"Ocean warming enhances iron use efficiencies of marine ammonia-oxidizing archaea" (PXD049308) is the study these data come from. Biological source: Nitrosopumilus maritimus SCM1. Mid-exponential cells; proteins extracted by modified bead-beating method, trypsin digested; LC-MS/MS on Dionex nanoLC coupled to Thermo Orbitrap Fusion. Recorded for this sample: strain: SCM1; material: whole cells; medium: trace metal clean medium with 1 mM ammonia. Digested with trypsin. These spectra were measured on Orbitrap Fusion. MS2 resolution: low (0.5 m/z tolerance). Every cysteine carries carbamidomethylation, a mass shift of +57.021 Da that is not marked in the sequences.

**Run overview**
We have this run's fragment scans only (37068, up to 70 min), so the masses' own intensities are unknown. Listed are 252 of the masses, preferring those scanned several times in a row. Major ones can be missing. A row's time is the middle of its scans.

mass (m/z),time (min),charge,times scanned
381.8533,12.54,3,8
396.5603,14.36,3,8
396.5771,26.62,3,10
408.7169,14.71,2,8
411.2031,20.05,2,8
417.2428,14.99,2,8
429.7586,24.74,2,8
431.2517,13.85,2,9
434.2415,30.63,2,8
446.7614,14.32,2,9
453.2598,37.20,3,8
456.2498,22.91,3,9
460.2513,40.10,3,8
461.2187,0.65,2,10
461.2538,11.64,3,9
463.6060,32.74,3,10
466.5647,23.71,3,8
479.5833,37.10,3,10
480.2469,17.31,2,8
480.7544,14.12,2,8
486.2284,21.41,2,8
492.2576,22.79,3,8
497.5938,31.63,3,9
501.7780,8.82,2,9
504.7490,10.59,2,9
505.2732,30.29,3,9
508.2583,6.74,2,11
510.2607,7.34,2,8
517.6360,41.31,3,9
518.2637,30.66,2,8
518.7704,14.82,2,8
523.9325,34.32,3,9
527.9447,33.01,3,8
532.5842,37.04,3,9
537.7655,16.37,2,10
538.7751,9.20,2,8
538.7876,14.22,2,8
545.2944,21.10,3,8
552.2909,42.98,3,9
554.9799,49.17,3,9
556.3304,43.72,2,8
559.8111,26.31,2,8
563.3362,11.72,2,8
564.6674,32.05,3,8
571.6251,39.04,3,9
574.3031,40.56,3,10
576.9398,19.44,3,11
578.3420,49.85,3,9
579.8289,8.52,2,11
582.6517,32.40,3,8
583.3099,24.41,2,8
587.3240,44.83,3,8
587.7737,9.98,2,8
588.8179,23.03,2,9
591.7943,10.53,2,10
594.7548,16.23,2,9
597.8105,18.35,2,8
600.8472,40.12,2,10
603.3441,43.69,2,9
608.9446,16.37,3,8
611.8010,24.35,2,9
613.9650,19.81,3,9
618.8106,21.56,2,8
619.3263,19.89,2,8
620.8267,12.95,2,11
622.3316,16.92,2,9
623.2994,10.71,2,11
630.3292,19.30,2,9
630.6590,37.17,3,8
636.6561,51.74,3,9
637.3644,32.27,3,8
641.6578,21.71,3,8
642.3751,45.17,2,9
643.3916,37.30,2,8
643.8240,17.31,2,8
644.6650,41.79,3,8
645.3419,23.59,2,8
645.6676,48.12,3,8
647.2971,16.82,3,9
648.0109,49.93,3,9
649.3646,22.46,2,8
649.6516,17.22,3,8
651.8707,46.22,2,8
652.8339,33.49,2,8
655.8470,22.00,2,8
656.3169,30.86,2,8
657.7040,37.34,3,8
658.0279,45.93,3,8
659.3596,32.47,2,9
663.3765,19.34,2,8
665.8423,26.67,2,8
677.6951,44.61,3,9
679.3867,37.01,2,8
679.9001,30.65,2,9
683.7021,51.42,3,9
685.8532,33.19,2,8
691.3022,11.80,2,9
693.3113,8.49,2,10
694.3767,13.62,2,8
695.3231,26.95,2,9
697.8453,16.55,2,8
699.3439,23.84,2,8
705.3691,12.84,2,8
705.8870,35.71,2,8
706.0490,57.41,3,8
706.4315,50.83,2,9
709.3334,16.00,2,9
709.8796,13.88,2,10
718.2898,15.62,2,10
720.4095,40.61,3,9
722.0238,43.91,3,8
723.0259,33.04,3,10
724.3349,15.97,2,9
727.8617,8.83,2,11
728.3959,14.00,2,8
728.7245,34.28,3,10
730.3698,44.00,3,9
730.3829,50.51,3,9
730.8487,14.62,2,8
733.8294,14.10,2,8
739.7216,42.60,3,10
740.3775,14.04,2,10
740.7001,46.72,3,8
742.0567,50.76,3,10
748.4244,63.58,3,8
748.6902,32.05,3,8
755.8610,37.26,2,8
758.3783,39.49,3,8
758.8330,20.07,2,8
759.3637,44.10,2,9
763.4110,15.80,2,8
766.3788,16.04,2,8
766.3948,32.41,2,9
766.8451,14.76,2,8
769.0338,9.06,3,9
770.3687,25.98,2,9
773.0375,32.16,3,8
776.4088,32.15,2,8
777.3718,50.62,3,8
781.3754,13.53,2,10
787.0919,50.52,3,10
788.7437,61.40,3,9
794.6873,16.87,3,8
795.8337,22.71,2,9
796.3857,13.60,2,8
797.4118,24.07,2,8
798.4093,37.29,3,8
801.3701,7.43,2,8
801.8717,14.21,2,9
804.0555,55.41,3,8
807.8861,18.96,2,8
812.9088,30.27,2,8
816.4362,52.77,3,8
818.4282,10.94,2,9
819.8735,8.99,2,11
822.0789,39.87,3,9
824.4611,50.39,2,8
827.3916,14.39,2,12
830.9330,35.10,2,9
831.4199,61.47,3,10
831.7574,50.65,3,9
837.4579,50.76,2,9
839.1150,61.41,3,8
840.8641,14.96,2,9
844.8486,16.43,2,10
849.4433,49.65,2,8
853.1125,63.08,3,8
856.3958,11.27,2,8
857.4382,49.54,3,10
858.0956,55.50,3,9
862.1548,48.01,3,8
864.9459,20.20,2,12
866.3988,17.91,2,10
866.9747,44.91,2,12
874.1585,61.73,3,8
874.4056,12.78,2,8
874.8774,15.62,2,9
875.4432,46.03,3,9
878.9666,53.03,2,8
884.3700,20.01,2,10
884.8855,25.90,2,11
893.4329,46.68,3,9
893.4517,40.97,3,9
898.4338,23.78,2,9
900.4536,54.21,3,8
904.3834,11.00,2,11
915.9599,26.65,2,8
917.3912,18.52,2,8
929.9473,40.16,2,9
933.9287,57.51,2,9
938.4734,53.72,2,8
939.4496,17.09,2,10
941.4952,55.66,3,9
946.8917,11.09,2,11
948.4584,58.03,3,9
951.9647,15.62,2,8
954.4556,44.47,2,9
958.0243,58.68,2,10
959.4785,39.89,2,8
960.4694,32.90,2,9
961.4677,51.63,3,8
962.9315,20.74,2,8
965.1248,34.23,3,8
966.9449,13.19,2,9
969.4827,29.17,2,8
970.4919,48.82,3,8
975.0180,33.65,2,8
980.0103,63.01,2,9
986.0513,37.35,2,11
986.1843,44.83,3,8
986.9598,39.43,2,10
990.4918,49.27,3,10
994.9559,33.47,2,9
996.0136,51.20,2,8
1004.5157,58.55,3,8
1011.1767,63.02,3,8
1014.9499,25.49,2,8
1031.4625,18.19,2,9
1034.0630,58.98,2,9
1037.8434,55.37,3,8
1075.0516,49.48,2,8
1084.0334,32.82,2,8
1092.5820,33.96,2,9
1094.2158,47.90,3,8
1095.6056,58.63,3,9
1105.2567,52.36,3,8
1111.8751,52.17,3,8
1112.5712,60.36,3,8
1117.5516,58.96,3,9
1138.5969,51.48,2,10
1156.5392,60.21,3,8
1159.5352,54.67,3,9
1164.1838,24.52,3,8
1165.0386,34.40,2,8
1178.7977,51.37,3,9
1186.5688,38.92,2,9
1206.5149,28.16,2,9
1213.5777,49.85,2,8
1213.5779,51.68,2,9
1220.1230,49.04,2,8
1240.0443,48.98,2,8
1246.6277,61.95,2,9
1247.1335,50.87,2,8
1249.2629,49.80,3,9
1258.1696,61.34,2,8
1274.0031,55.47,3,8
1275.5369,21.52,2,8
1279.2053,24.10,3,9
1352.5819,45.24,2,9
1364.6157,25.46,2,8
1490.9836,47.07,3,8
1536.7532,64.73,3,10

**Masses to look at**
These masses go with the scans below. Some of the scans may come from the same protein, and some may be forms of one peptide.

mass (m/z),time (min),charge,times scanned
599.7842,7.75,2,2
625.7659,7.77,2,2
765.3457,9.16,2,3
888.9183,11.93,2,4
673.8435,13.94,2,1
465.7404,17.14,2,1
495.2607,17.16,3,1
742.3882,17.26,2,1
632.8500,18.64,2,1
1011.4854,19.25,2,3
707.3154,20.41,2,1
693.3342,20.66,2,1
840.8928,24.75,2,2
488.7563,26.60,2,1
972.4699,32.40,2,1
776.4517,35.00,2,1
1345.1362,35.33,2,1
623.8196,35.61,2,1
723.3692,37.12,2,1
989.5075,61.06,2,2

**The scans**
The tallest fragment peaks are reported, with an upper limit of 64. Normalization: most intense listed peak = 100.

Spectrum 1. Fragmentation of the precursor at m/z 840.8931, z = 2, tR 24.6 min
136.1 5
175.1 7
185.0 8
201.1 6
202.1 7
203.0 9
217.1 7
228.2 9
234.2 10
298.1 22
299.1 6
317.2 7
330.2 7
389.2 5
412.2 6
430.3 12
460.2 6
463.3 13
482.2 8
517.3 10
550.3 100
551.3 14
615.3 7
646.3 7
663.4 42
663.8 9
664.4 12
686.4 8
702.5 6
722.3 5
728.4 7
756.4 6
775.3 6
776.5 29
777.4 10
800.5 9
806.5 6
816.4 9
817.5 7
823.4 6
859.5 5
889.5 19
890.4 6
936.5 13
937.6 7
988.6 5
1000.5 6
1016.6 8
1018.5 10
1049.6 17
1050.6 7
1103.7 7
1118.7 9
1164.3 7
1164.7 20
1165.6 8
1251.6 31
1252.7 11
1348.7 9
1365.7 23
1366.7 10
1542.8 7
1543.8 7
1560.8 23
Ions assigned: 234.2 = y2 +SK, 463.3 = y4 +ND, 550.3 = y5 +S, 663.4 = y6 +I, 776.5 = y7 +L, 889.5 = y8 +L, 1049.6 = y9 +C, 1164.7 = y10 +D, 1251.6 = y11 +S, 1365.7 = y12 +N, 203.0 = b2 +DS, 430.3 = b4 +LN, 517.3 = b5 +S, 1018.5 = b9, 217.1 = y2-NH3, 646.3 = y6-NH3, 1348.7 = y12-NH3, 185.0 = b2-H2O, 298.1 = b3-H2O, 412.2 = b4-H2O, 615.3 = b6-NH3, 775.3 = b7-NH3, 1000.5 = b9-H2O, 175.1 = a2, 1103.7 = a10, 551.3 = y5 13C, 777.4 = y7 13C, 890.4 = y8 13C, 1050.6 = y9 13C, 1165.6 = y10 13C, 1252.7 = y11 13C, 1366.7 = y12 13C
Proposed peptide: DSLNSDCLLISNDSK (confidence 0.99)

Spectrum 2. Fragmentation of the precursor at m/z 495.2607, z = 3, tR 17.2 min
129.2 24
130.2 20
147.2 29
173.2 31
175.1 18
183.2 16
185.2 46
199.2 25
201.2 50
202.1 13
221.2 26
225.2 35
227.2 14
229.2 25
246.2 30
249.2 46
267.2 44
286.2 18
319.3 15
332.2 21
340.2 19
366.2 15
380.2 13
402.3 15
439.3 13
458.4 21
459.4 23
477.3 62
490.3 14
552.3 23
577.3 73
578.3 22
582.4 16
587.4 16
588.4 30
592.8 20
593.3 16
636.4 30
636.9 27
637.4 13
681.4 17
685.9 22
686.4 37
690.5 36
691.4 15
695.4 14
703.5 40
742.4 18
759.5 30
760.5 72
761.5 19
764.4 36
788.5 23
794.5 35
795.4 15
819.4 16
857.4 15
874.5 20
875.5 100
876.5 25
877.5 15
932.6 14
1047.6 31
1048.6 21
Ions assigned: 147.2 = y1 +K, 246.2 = y2 +V, 490.3 = y4 +DE, 577.3 = y5 +S, 690.5 = y6 +I, 819.4 = y7 +E, 932.6 = y8 +L, 1047.6 = y9 +D, 592.8 = y10^2 +H, 636.4 = y11^2 +S, 685.9 = y12^2 +V, 552.3 = b5, 794.5 = b7 +LE, 129.2 = y1-H2O, 185.2 = a2, 578.3 = y5 13C, 691.4 = y6 13C, 795.4 = b7 13C, 1048.6 = y9 13C
Proposed peptide: IVSHDLEISDEVK (confidence 0.99)

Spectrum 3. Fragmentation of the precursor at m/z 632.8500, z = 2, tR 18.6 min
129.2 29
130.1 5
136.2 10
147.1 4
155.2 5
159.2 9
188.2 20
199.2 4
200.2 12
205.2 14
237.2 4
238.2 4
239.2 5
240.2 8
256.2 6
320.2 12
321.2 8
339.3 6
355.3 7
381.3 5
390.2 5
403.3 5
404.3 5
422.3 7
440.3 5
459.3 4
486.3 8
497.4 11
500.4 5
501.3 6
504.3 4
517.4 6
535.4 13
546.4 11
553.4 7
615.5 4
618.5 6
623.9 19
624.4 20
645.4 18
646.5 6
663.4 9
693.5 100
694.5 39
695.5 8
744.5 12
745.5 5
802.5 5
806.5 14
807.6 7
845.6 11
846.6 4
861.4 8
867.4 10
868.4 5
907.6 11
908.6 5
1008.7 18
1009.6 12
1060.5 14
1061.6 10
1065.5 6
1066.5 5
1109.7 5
Ions assigned: 147.1 = y1 +K, 459.3 = y4 +QAL, 546.4 = y5 +S, 645.4 = y6 +V, 744.5 = y7 +V, 845.6 = y8 +T, 1008.7 = y9 +Y, 806.5 = b7, 129.2 = y1-H2O, 239.2 = b2-H2O, 240.2 = b2-NH3, 403.3 = b3-NH3, 504.3 = b4-NH3, 623.9 = precursor-H2O^2, 136.2 = Imm-Y, 646.5 = y6 13C, 745.5 = y7 13C, 807.6 = b7 13C, 846.6 = y8 13C, 1009.6 = y9 13C
Proposed peptide: QQYTVVSQALK (confidence 0.98)

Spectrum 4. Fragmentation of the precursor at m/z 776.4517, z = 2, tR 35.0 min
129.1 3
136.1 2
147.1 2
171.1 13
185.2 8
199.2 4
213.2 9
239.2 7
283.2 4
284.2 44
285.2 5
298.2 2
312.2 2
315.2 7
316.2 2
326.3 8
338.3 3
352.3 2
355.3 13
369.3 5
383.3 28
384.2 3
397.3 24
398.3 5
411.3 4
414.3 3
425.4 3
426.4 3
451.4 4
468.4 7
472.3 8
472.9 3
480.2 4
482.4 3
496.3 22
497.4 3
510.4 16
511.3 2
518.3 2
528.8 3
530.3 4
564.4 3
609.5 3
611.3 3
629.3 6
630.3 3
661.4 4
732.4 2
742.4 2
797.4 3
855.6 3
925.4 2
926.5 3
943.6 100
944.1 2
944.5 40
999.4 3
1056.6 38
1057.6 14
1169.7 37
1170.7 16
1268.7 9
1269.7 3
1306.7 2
Ions assigned: 147.1 = y1 +K, 315.2 = y3 +PA, 530.3 = y5 +SQ, 661.4 = y6 +M, 732.4 = y7 +A, 943.6 = y9 +PN, 472.3 = y9^2, 1056.6 = y10 +L, 528.8 = y10^2, 1169.7 = y11 +I, 1268.7 = y12 +V, 171.1 = b2 +VA, 284.2 = b3 +L, 383.3 = b4 +V, 496.3 = b5 +I, 609.5 = b6 +L, 129.1 = y1-H2O, 298.2 = y3-NH3, 425.4 = y4-H2O, 925.4 = y9-H2O, 926.5 = y9-NH3, 355.3 = a4, 468.4 = a5, 384.2 = b4 13C, 497.4 = b5 13C, 1057.6 = y10 13C, 1170.7 = y11 13C, 1269.7 = y12 13C
Proposed peptide: VALVILPNAMSQPAK (confidence 0.99)

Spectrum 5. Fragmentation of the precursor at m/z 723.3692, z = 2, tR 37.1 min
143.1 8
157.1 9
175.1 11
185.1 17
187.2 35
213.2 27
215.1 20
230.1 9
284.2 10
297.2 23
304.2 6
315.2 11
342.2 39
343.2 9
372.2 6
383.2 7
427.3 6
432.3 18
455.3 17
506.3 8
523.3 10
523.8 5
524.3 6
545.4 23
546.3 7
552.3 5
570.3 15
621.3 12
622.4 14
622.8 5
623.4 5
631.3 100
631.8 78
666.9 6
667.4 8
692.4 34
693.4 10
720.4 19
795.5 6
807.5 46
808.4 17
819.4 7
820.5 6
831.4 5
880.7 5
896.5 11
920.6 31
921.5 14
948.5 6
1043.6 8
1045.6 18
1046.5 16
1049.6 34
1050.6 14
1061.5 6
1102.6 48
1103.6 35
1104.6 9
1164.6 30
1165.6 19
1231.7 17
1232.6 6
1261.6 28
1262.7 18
Ions assigned: 175.1 = y1 +R, 304.2 = y2 +E, 432.3 = y3 +Q, 545.4 = y4 +L, 692.4 = y5 +F, 807.5 = y6 +D, 920.6 = y7 +L, 1049.6 = y8 +E, 1164.6 = y9 +D, 1261.6 = y10 +P, 631.3 = y10^2, 666.9 = y11^2 +A, 185.1 = b2 +LA, 621.3 = b6-H2O, 157.1 = a2 or y1-H2O, 546.3 = y4 13C, 693.4 = y5 13C, 808.4 = y6 13C, 921.5 = y7 13C, 1050.6 = y8 13C, 1165.6 = y9 13C, 1262.7 = y10 13C
Proposed peptide: LAPDELDFLQER (confidence 0.99)

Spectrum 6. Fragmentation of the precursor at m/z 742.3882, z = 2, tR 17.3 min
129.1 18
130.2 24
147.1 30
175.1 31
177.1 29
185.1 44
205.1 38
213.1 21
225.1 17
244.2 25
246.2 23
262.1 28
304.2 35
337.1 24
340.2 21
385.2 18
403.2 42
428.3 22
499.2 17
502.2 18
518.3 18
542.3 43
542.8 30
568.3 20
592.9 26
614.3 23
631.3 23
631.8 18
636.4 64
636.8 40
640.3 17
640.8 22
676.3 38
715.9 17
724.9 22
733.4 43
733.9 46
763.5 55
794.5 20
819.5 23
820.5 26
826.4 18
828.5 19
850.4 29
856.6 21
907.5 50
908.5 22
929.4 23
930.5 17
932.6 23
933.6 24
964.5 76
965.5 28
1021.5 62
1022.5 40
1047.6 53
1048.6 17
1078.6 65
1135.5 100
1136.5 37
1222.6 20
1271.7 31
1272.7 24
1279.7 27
Same neutral mass as scan 2, in a different charge state and at about the same time. Recurring here: that scan's b7, y1, y2, y7, y8, y9, y10^2 and y11^2.
Ions assigned: 147.1 = y1 +K, 246.2 = y2 +V, 819.5 = y7, 932.6 = y8 +L, 1047.6 = y9 +D, 592.9 = y10^2 +H, 1271.7 = y11 +S, 636.4 = y11^2, 213.1 = b2 +IV, 794.5 = b7, 907.5 = b8 +I, 129.1 = y1-H2O, 130.2 = y1-NH3, 185.1 = a2, 733.4 = precursor-H2O^2, 908.5 = b8 13C, 1048.6 = y9 13C, 1272.7 = y11 13C
Proposed peptide: IVSHDLEISDEVK (confidence 0.99)

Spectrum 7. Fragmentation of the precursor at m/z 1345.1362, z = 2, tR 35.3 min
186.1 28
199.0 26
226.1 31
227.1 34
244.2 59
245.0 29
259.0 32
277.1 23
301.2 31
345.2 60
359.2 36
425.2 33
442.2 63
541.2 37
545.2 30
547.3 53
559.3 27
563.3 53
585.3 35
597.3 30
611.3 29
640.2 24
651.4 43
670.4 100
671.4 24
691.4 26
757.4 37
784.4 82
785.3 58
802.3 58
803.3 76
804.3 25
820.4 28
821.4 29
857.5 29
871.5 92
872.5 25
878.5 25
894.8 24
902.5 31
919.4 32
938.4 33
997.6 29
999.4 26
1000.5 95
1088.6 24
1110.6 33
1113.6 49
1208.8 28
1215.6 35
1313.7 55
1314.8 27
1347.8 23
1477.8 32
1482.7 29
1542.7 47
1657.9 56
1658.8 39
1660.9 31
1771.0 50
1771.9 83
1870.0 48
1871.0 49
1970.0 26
Ions assigned: 345.2 = y3 +TPK, 670.4 = y6 +PDL, 784.4 = y7 +N, 871.5 = y8 +S, 1000.5 = y9 +E, 1113.6 = y10 +L, 1313.7 = y12 +SL, 1542.7 = y14 +ND, 1657.9 = y15 +D, 1771.0 = y16 +L, 1870.0 = y17 +V, 820.4 = b7, 919.4 = b8 +V, 226.1 = b2-H2O, 227.1 = b2-NH3, 442.2 = b4-H2O, 802.3 = b7-H2O, 803.3 = b7-NH3, 902.5 = b8-NH3, 244.2 = y2 or b2, 671.4 = y6 13C, 804.3 = b7-NH3 13C, 872.5 = y8 13C, 1314.8 = y12 13C, 1658.8 = y15 13C, 1871.0 = y17 13C
Proposed peptide: ENSECTVVLDNDSLLESNPDLTPK (confidence 0.99)

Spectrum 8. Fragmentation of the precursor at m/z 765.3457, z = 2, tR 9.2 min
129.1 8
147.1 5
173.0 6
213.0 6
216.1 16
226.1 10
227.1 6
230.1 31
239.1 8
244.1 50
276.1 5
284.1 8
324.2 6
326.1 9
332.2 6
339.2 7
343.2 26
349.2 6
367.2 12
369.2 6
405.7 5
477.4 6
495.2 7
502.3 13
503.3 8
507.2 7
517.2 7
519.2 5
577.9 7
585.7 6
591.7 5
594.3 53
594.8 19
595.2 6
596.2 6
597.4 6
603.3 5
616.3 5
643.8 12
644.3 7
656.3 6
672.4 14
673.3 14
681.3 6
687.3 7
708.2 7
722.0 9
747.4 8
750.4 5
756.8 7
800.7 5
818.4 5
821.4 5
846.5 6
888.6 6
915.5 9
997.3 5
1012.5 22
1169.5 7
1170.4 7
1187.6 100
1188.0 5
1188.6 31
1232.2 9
Ions assigned: 147.1 = y1 +K, 495.2 = y4 +TCS, 681.3 = y5 +W, 818.4 = y6 +H, 517.2 = y8^2 +TN, 1187.6 = y10 +PG, 594.3 = y10^2, 643.8 = y11^2 +V, 244.1 = b2 +NE, 343.2 = b3 +V, 129.1 = y1-H2O, 477.4 = y4-H2O, 915.5 = y7-NH3, 1169.5 = y10-H2O, 226.1 = b2-H2O, 326.1 = b3-NH3, 216.1 = a2, 821.4 = a8
Proposed peptide: NEVPGTNHWTCSK (confidence 0.99)

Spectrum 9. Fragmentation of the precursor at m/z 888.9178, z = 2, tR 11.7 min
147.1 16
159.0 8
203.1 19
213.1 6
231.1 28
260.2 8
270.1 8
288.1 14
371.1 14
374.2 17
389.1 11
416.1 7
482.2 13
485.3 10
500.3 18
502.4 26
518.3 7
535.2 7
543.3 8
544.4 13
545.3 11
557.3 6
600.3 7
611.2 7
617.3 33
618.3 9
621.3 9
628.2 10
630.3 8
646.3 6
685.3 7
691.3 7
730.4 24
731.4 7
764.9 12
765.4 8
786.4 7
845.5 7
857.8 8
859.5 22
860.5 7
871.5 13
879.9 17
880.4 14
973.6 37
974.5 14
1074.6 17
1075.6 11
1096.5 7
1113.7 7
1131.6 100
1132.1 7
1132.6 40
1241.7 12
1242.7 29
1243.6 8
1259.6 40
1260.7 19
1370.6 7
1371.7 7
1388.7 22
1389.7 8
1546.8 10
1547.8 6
Ions assigned: 147.1 = y1 +K, 374.2 = y3 +NI, 502.4 = y4 +Q, 617.3 = y5 +D, 730.4 = y6 +L, 859.5 = y7 +E, 973.6 = y8 +N, 1074.6 = y9 +T, 1131.6 = y10 +G, 1259.6 = y11 +Q, 630.3 = y11^2, 1388.7 = y12 +E, 1546.8 = y14 +GT, 231.1 = b2 +TE, 288.1 = b3 +G, 389.1 = b4 +T, 518.3 = b5 +E, 646.3 = b6 +Q, 485.3 = y4-NH3, 600.3 = y5-NH3, 1113.7 = y10-H2O, 557.3 = y10-H2O^2, 1241.7 = y11-H2O, 1242.7 = y11-NH3, 621.3 = y11-H2O^2, 1370.6 = y12-H2O, 764.9 = y14-H2O^2, 213.1 = b2-H2O, 270.1 = b3-H2O, 371.1 = b4-H2O, 500.3 = b5-H2O, 628.2 = b6-H2O, 685.3 = b7-H2O, 786.4 = b8-H2O, 203.1 = a2, 879.9 = precursor-H2O^2, 731.4 = y6 13C, 860.5 = y7 13C, 974.5 = y8 13C, 1075.6 = y9 13C, 1243.6 = y11-NH3 13C, 1260.7 = y11 13C, 1389.7 = y12 13C, 1547.8 = y14 13C
Proposed peptide: TEGTEQGTNELDQNIK (confidence 0.99)

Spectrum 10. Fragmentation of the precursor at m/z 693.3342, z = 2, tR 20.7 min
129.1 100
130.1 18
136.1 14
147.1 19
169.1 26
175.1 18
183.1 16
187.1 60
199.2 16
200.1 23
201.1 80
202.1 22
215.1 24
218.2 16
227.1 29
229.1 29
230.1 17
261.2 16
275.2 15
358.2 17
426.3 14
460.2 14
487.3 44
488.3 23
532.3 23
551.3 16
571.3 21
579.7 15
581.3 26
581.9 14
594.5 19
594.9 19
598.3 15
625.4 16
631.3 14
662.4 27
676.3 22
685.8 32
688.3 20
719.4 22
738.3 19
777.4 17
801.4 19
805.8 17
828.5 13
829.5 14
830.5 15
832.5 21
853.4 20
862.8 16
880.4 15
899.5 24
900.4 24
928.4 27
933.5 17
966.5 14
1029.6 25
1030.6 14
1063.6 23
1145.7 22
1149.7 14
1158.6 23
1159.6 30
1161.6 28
Ions assigned: 147.1 = y1 +K, 275.2 = y2 +K, 828.5 = y6, 899.5 = y7 +A, 229.1 = b2 +DI, 358.2 = b3 +E, 487.3 = b4 +E, 129.1 = y1-H2O, 532.3 = y4-H2O, 201.1 = a2, 136.1 = Imm-Y
Proposed peptide: DIEEAYDQFKK (confidence 0.90)

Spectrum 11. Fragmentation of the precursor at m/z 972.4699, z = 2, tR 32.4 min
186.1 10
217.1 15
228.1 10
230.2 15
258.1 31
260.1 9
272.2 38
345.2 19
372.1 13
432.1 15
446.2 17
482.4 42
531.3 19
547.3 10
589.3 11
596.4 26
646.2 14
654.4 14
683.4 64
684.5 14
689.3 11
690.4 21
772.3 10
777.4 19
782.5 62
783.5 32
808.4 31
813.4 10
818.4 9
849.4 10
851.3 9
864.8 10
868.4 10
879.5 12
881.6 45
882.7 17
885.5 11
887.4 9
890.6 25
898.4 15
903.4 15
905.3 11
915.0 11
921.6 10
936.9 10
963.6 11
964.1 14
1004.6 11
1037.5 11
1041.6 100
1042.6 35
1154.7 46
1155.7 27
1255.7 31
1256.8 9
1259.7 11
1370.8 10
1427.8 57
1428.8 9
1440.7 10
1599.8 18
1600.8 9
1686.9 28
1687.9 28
Ions assigned: 272.2 = y2 +PR, 482.4 = y4 +PL, 596.4 = y5 +N, 683.4 = y6 +S, 782.5 = y7 +V, 881.6 = y8 +V, 1041.6 = y9 +C, 1154.7 = y10 +L, 1255.7 = y11 +T, 1370.8 = y12 +D, 1427.8 = y13 +G, 1599.8 = y15 +GD, 1686.9 = y16 +S, 258.1 = b2 +AW, 345.2 = b3 +S, 689.3 = b7, 903.4 = b9 +TL, 230.2 = a2, 772.3 = b8-H2O or y14^2, 963.6 = precursor-H2O^2, 684.5 = y6 13C, 783.5 = y7 13C, 882.7 = y8 13C, 1042.6 = y9 13C, 1155.7 = y10 13C, 1256.8 = y11 13C, 1428.8 = y13 13C, 1600.8 = y15 13C, 1687.9 = y16 13C
Proposed peptide: AWSGDGDTLCVVSNPLPR (confidence 0.99)

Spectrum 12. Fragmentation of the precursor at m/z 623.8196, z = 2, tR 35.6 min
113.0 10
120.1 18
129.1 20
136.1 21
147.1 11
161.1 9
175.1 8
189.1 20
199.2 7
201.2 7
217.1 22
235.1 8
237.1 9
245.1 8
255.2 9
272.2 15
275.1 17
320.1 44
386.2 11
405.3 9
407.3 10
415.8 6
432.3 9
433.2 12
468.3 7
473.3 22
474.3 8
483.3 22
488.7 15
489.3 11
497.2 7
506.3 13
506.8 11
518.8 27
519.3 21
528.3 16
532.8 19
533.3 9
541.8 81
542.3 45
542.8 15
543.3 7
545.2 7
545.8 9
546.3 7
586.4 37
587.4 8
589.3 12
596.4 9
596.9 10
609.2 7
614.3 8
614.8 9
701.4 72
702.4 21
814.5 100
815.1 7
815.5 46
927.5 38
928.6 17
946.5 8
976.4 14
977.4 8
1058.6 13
Ions assigned: 175.1 = y1 +R, 272.2 = y2 +P, 386.2 = y3 +N, 473.3 = y4 +S, 586.4 = y5 +L, 701.4 = y6 +D, 814.5 = y7 +L, 927.5 = y8 +I, 1058.6 = y9 +M, 189.1 = b2 +GM, 320.1 = b3 +M, 433.2 = b4 +I, 546.3 = b5 +L, 255.2 = y2-NH3, 528.3 = b5-H2O, 161.1 = a2, 405.3 = a4, 614.8 = precursor-H2O^2, 474.3 = y4 13C, 587.4 = y5 13C, 702.4 = y6 13C, 928.6 = y8 13C
Proposed peptide: GMMILDLSNPR (confidence 0.99)

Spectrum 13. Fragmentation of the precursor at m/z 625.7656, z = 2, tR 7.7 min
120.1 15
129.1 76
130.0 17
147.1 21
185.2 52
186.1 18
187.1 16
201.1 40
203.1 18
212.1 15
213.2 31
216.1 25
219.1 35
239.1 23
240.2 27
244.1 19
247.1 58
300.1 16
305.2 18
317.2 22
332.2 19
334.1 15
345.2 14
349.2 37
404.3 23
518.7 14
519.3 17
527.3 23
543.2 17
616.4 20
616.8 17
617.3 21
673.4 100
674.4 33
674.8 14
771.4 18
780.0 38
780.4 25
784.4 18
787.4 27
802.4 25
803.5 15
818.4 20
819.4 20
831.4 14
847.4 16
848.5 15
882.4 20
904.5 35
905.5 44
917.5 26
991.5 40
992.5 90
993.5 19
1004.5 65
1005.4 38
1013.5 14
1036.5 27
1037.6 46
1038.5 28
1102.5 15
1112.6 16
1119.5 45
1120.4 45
Ions assigned: 147.1 = y1 +K, 349.2 = y3 +SD, 673.4 = y6 +PNI, 802.4 = y7 +E, 917.5 = y8 +D, 1004.5 = y9 +S, 1119.5 = y10 +D, 247.1 = b2 +MD, 334.1 = b3 +S, 129.1 = y1-H2O, 332.2 = y3-NH3, 784.4 = y7-H2O, 1102.5 = y10-NH3, 771.4 = b7-H2O, 219.1 = a2, 616.8 = precursor-H2O^2, 674.4 = y6 13C, 803.5 = y7 13C, 1005.4 = y9 13C
Proposed peptide: MDSDEPNISDK (confidence 0.99)

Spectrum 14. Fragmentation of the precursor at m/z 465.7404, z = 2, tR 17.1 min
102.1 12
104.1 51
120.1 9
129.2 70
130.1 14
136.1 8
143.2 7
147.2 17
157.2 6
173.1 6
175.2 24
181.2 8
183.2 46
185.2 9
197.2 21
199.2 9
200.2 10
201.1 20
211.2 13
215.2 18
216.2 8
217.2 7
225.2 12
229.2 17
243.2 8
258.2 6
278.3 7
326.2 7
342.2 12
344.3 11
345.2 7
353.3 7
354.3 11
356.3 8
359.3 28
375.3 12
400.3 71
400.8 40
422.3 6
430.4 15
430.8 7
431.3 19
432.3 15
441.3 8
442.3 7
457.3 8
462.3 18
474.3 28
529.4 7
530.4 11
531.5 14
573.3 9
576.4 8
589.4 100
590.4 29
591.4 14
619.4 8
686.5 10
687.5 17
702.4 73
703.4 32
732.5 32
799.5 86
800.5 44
Ions assigned: 175.2 = y1 +R, 359.3 = y3 +IA, 474.3 = y4 +D, 589.4 = y5 +D, 702.4 = y6 +I, 799.5 = y7 +P, 400.3 = y7^2, 229.2 = b2 +MP, 342.2 = b3 +I, 157.2 = y1-H2O, 211.2 = b2-H2O, 201.1 = a2, 590.4 = y5 13C, 703.4 = y6 13C, 800.5 = y7 13C
Proposed peptide: MPIDDIAR (confidence 0.99)

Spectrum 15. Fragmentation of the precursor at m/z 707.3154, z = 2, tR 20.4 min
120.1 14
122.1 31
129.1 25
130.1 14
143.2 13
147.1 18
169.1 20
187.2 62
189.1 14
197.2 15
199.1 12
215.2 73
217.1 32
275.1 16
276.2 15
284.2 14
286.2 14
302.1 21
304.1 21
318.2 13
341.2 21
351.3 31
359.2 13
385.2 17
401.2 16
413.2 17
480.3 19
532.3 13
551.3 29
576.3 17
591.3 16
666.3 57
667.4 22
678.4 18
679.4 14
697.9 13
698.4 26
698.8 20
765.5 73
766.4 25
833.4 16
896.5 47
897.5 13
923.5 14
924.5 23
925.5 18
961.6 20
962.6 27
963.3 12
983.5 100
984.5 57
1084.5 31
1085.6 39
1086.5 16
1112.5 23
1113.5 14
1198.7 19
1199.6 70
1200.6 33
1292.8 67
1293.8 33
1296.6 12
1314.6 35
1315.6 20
Ions assigned: 147.1 = y1 +K, 351.3 = y3 +GF, 480.3 = y4 +E, 551.3 = y5 +A, 666.3 = y6 +D, 765.5 = y7 +V, 896.5 = y8 +M, 983.5 = y9 +S, 1112.5 = y10 +E, 1199.6 = y11 +S, 1314.6 = y12 +D, 215.2 = b2 +VD, 302.1 = b3 +S, 129.1 = y1-H2O, 1296.6 = y12-H2O, 197.2 = b2-H2O, 284.2 = b3-H2O, 413.2 = b4-H2O, 187.2 = a2, 698.4 = precursor-H2O^2, 120.1 = Imm-F, 667.4 = y6 13C, 766.4 = y7 13C, 897.5 = y8 13C, 984.5 = y9 13C, 1113.5 = y10 13C, 1200.6 = y11 13C, 1315.6 = y12 13C
Proposed peptide: VDSESMVDAEGFK (confidence 0.99)

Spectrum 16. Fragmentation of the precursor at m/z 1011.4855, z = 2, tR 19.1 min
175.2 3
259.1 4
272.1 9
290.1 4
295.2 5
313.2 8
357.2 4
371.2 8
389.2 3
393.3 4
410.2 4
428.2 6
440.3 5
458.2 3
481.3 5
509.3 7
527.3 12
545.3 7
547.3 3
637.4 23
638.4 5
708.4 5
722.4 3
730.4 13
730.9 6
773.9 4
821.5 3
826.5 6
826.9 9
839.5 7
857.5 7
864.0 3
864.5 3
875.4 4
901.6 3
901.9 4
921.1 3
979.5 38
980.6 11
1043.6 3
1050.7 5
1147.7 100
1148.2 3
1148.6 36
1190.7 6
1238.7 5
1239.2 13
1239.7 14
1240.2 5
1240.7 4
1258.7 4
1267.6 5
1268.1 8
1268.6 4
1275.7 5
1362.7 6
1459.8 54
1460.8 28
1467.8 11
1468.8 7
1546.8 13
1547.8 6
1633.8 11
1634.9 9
Ions assigned: 175.2 = y1 +R, 393.3 = y3 +MS, 637.4 = y5 +PF, 708.4 = y6 +A, 979.5 = y9 +PSS, 1050.7 = y10 +A, 1147.7 = y11 +P, 1275.7 = y12 +Q, 1362.7 = y13 +S, 1459.8 = y14 +P, 1546.8 = y15 +S, 773.9 = y15^2, 1633.8 = y16 +S, 290.1 = b3 +TST, 389.2 = b4 +V, 875.4 = b9, 1043.6 = b11 +PA, 864.5 = y8-H2O, 1258.7 = y12-NH3, 272.1 = b3-H2O, 371.2 = b4-H2O, 458.2 = b5-H2O, 545.3 = b6-H2O, 857.5 = b9-H2O, 730.4 = y14^2 or b8-NH3, 980.6 = y9 13C, 1460.8 = y14 13C, 1547.8 = y15 13C, 1634.9 = y16 13C
Proposed peptide: TSTVSSPSQPAPSSAPFMSR (confidence 0.99)

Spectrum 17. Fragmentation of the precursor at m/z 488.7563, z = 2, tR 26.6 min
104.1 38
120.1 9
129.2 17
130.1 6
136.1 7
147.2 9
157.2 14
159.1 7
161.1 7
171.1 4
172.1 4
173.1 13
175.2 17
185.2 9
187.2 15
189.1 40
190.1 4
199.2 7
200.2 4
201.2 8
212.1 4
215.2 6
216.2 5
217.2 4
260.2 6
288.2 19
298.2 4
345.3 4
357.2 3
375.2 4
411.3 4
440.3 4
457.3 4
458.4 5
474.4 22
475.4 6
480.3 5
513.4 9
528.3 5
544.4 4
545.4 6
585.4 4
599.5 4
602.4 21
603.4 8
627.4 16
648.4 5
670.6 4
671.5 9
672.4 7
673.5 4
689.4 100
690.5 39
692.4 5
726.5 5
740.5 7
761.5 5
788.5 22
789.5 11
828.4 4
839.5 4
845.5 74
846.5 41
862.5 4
Ions assigned: 175.2 = y1 +R, 474.4 = y3 +WI, 602.4 = y4 +Q, 689.4 = y5 +S, 788.5 = y6 +V, 845.5 = y7 +G, 189.1 = b2 +MG, 375.2 = b4 +VS, 157.2 = y1-H2O, 457.3 = y3-NH3, 585.4 = y4-NH3, 171.1 = b2-H2O, 357.2 = b4-H2O, 161.1 = a2, 260.2 = a3, 288.2 = y2 or b3, 159.1 = Imm-W, 603.4 = y4 13C, 690.5 = y5 13C, 789.5 = y6 13C, 846.5 = y7 13C
Proposed peptide: MGVSQWIR (confidence 0.99)

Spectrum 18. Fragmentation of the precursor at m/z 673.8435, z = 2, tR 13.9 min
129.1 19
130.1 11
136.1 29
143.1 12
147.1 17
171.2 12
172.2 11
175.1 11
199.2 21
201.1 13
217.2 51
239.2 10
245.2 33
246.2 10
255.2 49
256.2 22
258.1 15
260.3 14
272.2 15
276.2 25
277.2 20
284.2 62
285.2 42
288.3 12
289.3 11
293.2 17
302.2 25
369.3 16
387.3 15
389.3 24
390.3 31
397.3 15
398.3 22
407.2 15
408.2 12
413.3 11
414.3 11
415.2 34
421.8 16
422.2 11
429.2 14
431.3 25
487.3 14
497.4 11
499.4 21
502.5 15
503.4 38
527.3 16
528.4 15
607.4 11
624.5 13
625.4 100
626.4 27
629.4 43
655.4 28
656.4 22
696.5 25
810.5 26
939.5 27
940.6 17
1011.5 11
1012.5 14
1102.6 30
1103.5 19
Ions assigned: 147.1 = y1 +K, 246.2 = y2 +V, 431.3 = y4 +NA, 528.4 = y5 +P, 625.4 = y6 +P, 696.5 = y7 +A, 810.5 = y8 +N, 939.5 = y9 +E, 1102.6 = y10 +Y, 245.2 = b2 +ML, 408.2 = b3 +Y, 129.1 = y1-H2O, 413.3 = y4-H2O, 390.3 = b3-H2O, 1012.5 = b9-H2O, 217.2 = a2, 136.1 = Imm-Y, 626.4 = y6 13C, 940.6 = y9 13C, 1103.5 = y10 13C
Proposed peptide: MLYENAPPNAVK (confidence 0.99)

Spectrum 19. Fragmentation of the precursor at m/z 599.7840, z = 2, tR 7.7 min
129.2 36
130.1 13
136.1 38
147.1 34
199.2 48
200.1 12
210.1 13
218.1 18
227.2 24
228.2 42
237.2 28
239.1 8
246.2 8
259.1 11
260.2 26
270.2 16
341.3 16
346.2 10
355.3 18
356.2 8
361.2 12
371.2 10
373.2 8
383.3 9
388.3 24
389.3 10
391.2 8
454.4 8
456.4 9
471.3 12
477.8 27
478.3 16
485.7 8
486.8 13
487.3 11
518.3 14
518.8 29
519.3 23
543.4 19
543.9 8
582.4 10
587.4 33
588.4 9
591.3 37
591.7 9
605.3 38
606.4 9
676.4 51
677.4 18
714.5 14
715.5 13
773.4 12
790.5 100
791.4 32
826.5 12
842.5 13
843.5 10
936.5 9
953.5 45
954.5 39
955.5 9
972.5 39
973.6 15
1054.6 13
Ions assigned: 147.1 = y1 +K, 260.2 = y2 +I, 518.3 = y4 +EE, 605.3 = y5 +S, 676.4 = y6 +A, 790.5 = y7 +N, 953.5 = y8 +Y, 1054.6 = y9 +T, 246.2 = b3 +GST, 129.2 = y1-H2O, 371.2 = y3-H2O, 936.5 = y8-NH3, 228.2 = b3-H2O, 391.2 = b4-H2O, 218.1 = a3, 136.1 = Imm-Y, 606.4 = y5 13C, 677.4 = y6 13C, 791.4 = y7 13C
Proposed peptide: GSTYNASEEIK (confidence 0.99)

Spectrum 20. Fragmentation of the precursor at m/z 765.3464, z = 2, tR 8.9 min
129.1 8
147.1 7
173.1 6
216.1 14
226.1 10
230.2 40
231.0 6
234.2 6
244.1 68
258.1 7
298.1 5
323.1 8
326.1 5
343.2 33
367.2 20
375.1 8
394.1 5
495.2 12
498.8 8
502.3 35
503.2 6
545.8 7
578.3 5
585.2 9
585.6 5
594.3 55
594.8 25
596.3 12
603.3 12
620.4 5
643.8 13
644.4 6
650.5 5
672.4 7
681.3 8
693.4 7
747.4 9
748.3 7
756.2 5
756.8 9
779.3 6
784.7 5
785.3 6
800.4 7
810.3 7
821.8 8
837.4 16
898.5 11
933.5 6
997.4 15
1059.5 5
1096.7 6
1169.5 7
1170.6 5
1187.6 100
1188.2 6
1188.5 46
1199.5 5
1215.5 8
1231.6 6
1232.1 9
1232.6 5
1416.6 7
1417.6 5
Same precursor as scan 8 and at about the same time. The peaks in common include scan 8's b2, b3, y1, y4, y5, y10, y10^2 and y11^2.
Ions assigned: 147.1 = y1 +K, 234.2 = y2 +S, 394.1 = y3 +C, 495.2 = y4 +T, 681.3 = y5 +W, 545.8 = y9^2, 1187.6 = y10 +P, 594.3 = y10^2, 643.8 = y11^2 +V, 244.1 = b2 +NE, 343.2 = b3 +V, 129.1 = y1-H2O, 800.4 = y6-H2O, 1169.5 = y10-H2O, 585.2 = y10-H2O^2, 226.1 = b2-H2O, 326.1 = b3-NH3, 216.1 = a2
Proposed peptide: NEVPGTNHWTCSK (confidence 0.99)

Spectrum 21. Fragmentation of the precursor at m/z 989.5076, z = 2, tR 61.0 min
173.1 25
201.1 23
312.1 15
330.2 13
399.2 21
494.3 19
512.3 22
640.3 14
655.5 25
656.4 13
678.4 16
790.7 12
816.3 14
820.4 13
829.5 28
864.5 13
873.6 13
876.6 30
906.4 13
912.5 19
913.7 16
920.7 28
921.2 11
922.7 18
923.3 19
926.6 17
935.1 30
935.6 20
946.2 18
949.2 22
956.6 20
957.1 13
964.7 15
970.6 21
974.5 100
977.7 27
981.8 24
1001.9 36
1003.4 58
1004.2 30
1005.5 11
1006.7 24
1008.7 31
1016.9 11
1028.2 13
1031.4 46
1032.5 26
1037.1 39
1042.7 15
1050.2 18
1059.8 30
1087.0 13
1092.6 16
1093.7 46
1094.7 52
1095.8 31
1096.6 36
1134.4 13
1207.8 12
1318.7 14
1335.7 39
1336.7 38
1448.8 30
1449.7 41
Ions assigned: 678.4 = y6, 864.5 = y8 +SV, 1092.6 = y10 +EV, 1335.7 = y12 +NE, 1448.8 = y13 +I, 201.1 = b2 +TV, 330.2 = b3 +E, 312.1 = b3-H2O, 399.2 = b4-H2O, 512.3 = b5-H2O, 1096.6 = b10-H2O, 173.1 = a2, 1336.7 = y12 13C
Proposed peptide: TVESIINEEVSVLEASMK (confidence 0.90)

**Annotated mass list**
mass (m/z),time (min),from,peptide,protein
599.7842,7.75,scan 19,GSTYNASEEIK,Tubulin/FtsZ GTPase (A9A1H9)
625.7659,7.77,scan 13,MDSDEPNISDK,"Transcriptional regulator, ArsR family (A9A2L6)"
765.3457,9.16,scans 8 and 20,NEVPGTNHWTCSK,DNA polymerase (A9A2D3)
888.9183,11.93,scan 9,TEGTEQGTNELDQNIK,DNA polymerase (A9A2D3)
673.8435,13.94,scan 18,MLYENAPPNAVK,Tubulin/FtsZ GTPase (A9A1H9)
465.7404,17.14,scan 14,MPIDDIAR,DNA polymerase (A9A2D3)
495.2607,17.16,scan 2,IVSHDLEISDEVK,DNA polymerase (A9A2D3)
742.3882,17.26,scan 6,IVSHDLEISDEVK,DNA polymerase (A9A2D3)
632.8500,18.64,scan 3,QQYTVVSQALK,DNA polymerase (A9A2D3)
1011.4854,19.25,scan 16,TSTVSSPSQPAPSSAPFMSR,"Transcriptional regulator, ArsR family (A9A2L6)"
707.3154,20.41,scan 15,VDSESMVDAEGFK,DNA polymerase (A9A2D3)
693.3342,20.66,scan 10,DIEEAYDQFKK,hemA
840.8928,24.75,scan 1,DSLNSDCLLISNDSK,Tubulin/FtsZ GTPase (A9A1H9)
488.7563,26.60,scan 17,MGVSQWIR,DNA polymerase (A9A2D3)
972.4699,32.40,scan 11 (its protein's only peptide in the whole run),AWSGDGDTLCVVSNPLPR,Uncharacterized protein (A9A3S6) (rests on one peptide)
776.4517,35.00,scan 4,VALVILPNAMSQPAK,"Transcriptional regulator, ArsR family (A9A2L6)"
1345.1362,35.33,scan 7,ENSECTVVLDNDSLLESNPDLTPK,Tubulin/FtsZ GTPase (A9A1H9)
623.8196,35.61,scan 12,GMMILDLSNPR,hemA
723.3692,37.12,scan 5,LAPDELDFLQER,DNA polymerase (A9A2D3)
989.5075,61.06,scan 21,TVESIINEEVSVLEASMK,hemA

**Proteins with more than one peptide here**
- Scans 1, 7, 18 and 19: 4 peptides of Tubulin/FtsZ GTPase (Nmar_1262, A9A1H9). These scans cover residues 27-41, 67-77, 142-165 and 213-224 of its 316 residues.
- Scans 2, 3, 5, 6, 8, 9, 14, 15, 17 and 20: 8 peptides of DNA polymerase (Nmar_0948, A9A2D3). These scans cover residues 60-71, 149-161, 172-184, 246-261, 418-433, 520-532 and 567-577 of its 852 residues.
- Scans 4, 13 and 16: 3 peptides of Transcriptional regulator, ArsR family (Nmar_1359, A9A2L6). These scans cover residues 1-11, 97-111 and 146-165 of its 225 residues.
- Scans 10, 12 and 21: 3 peptides of Glutamyl-tRNA reductase (hemA, A9A1Z3). These scans cover residues 27-37, 269-279 and 316-333 of its 421 residues.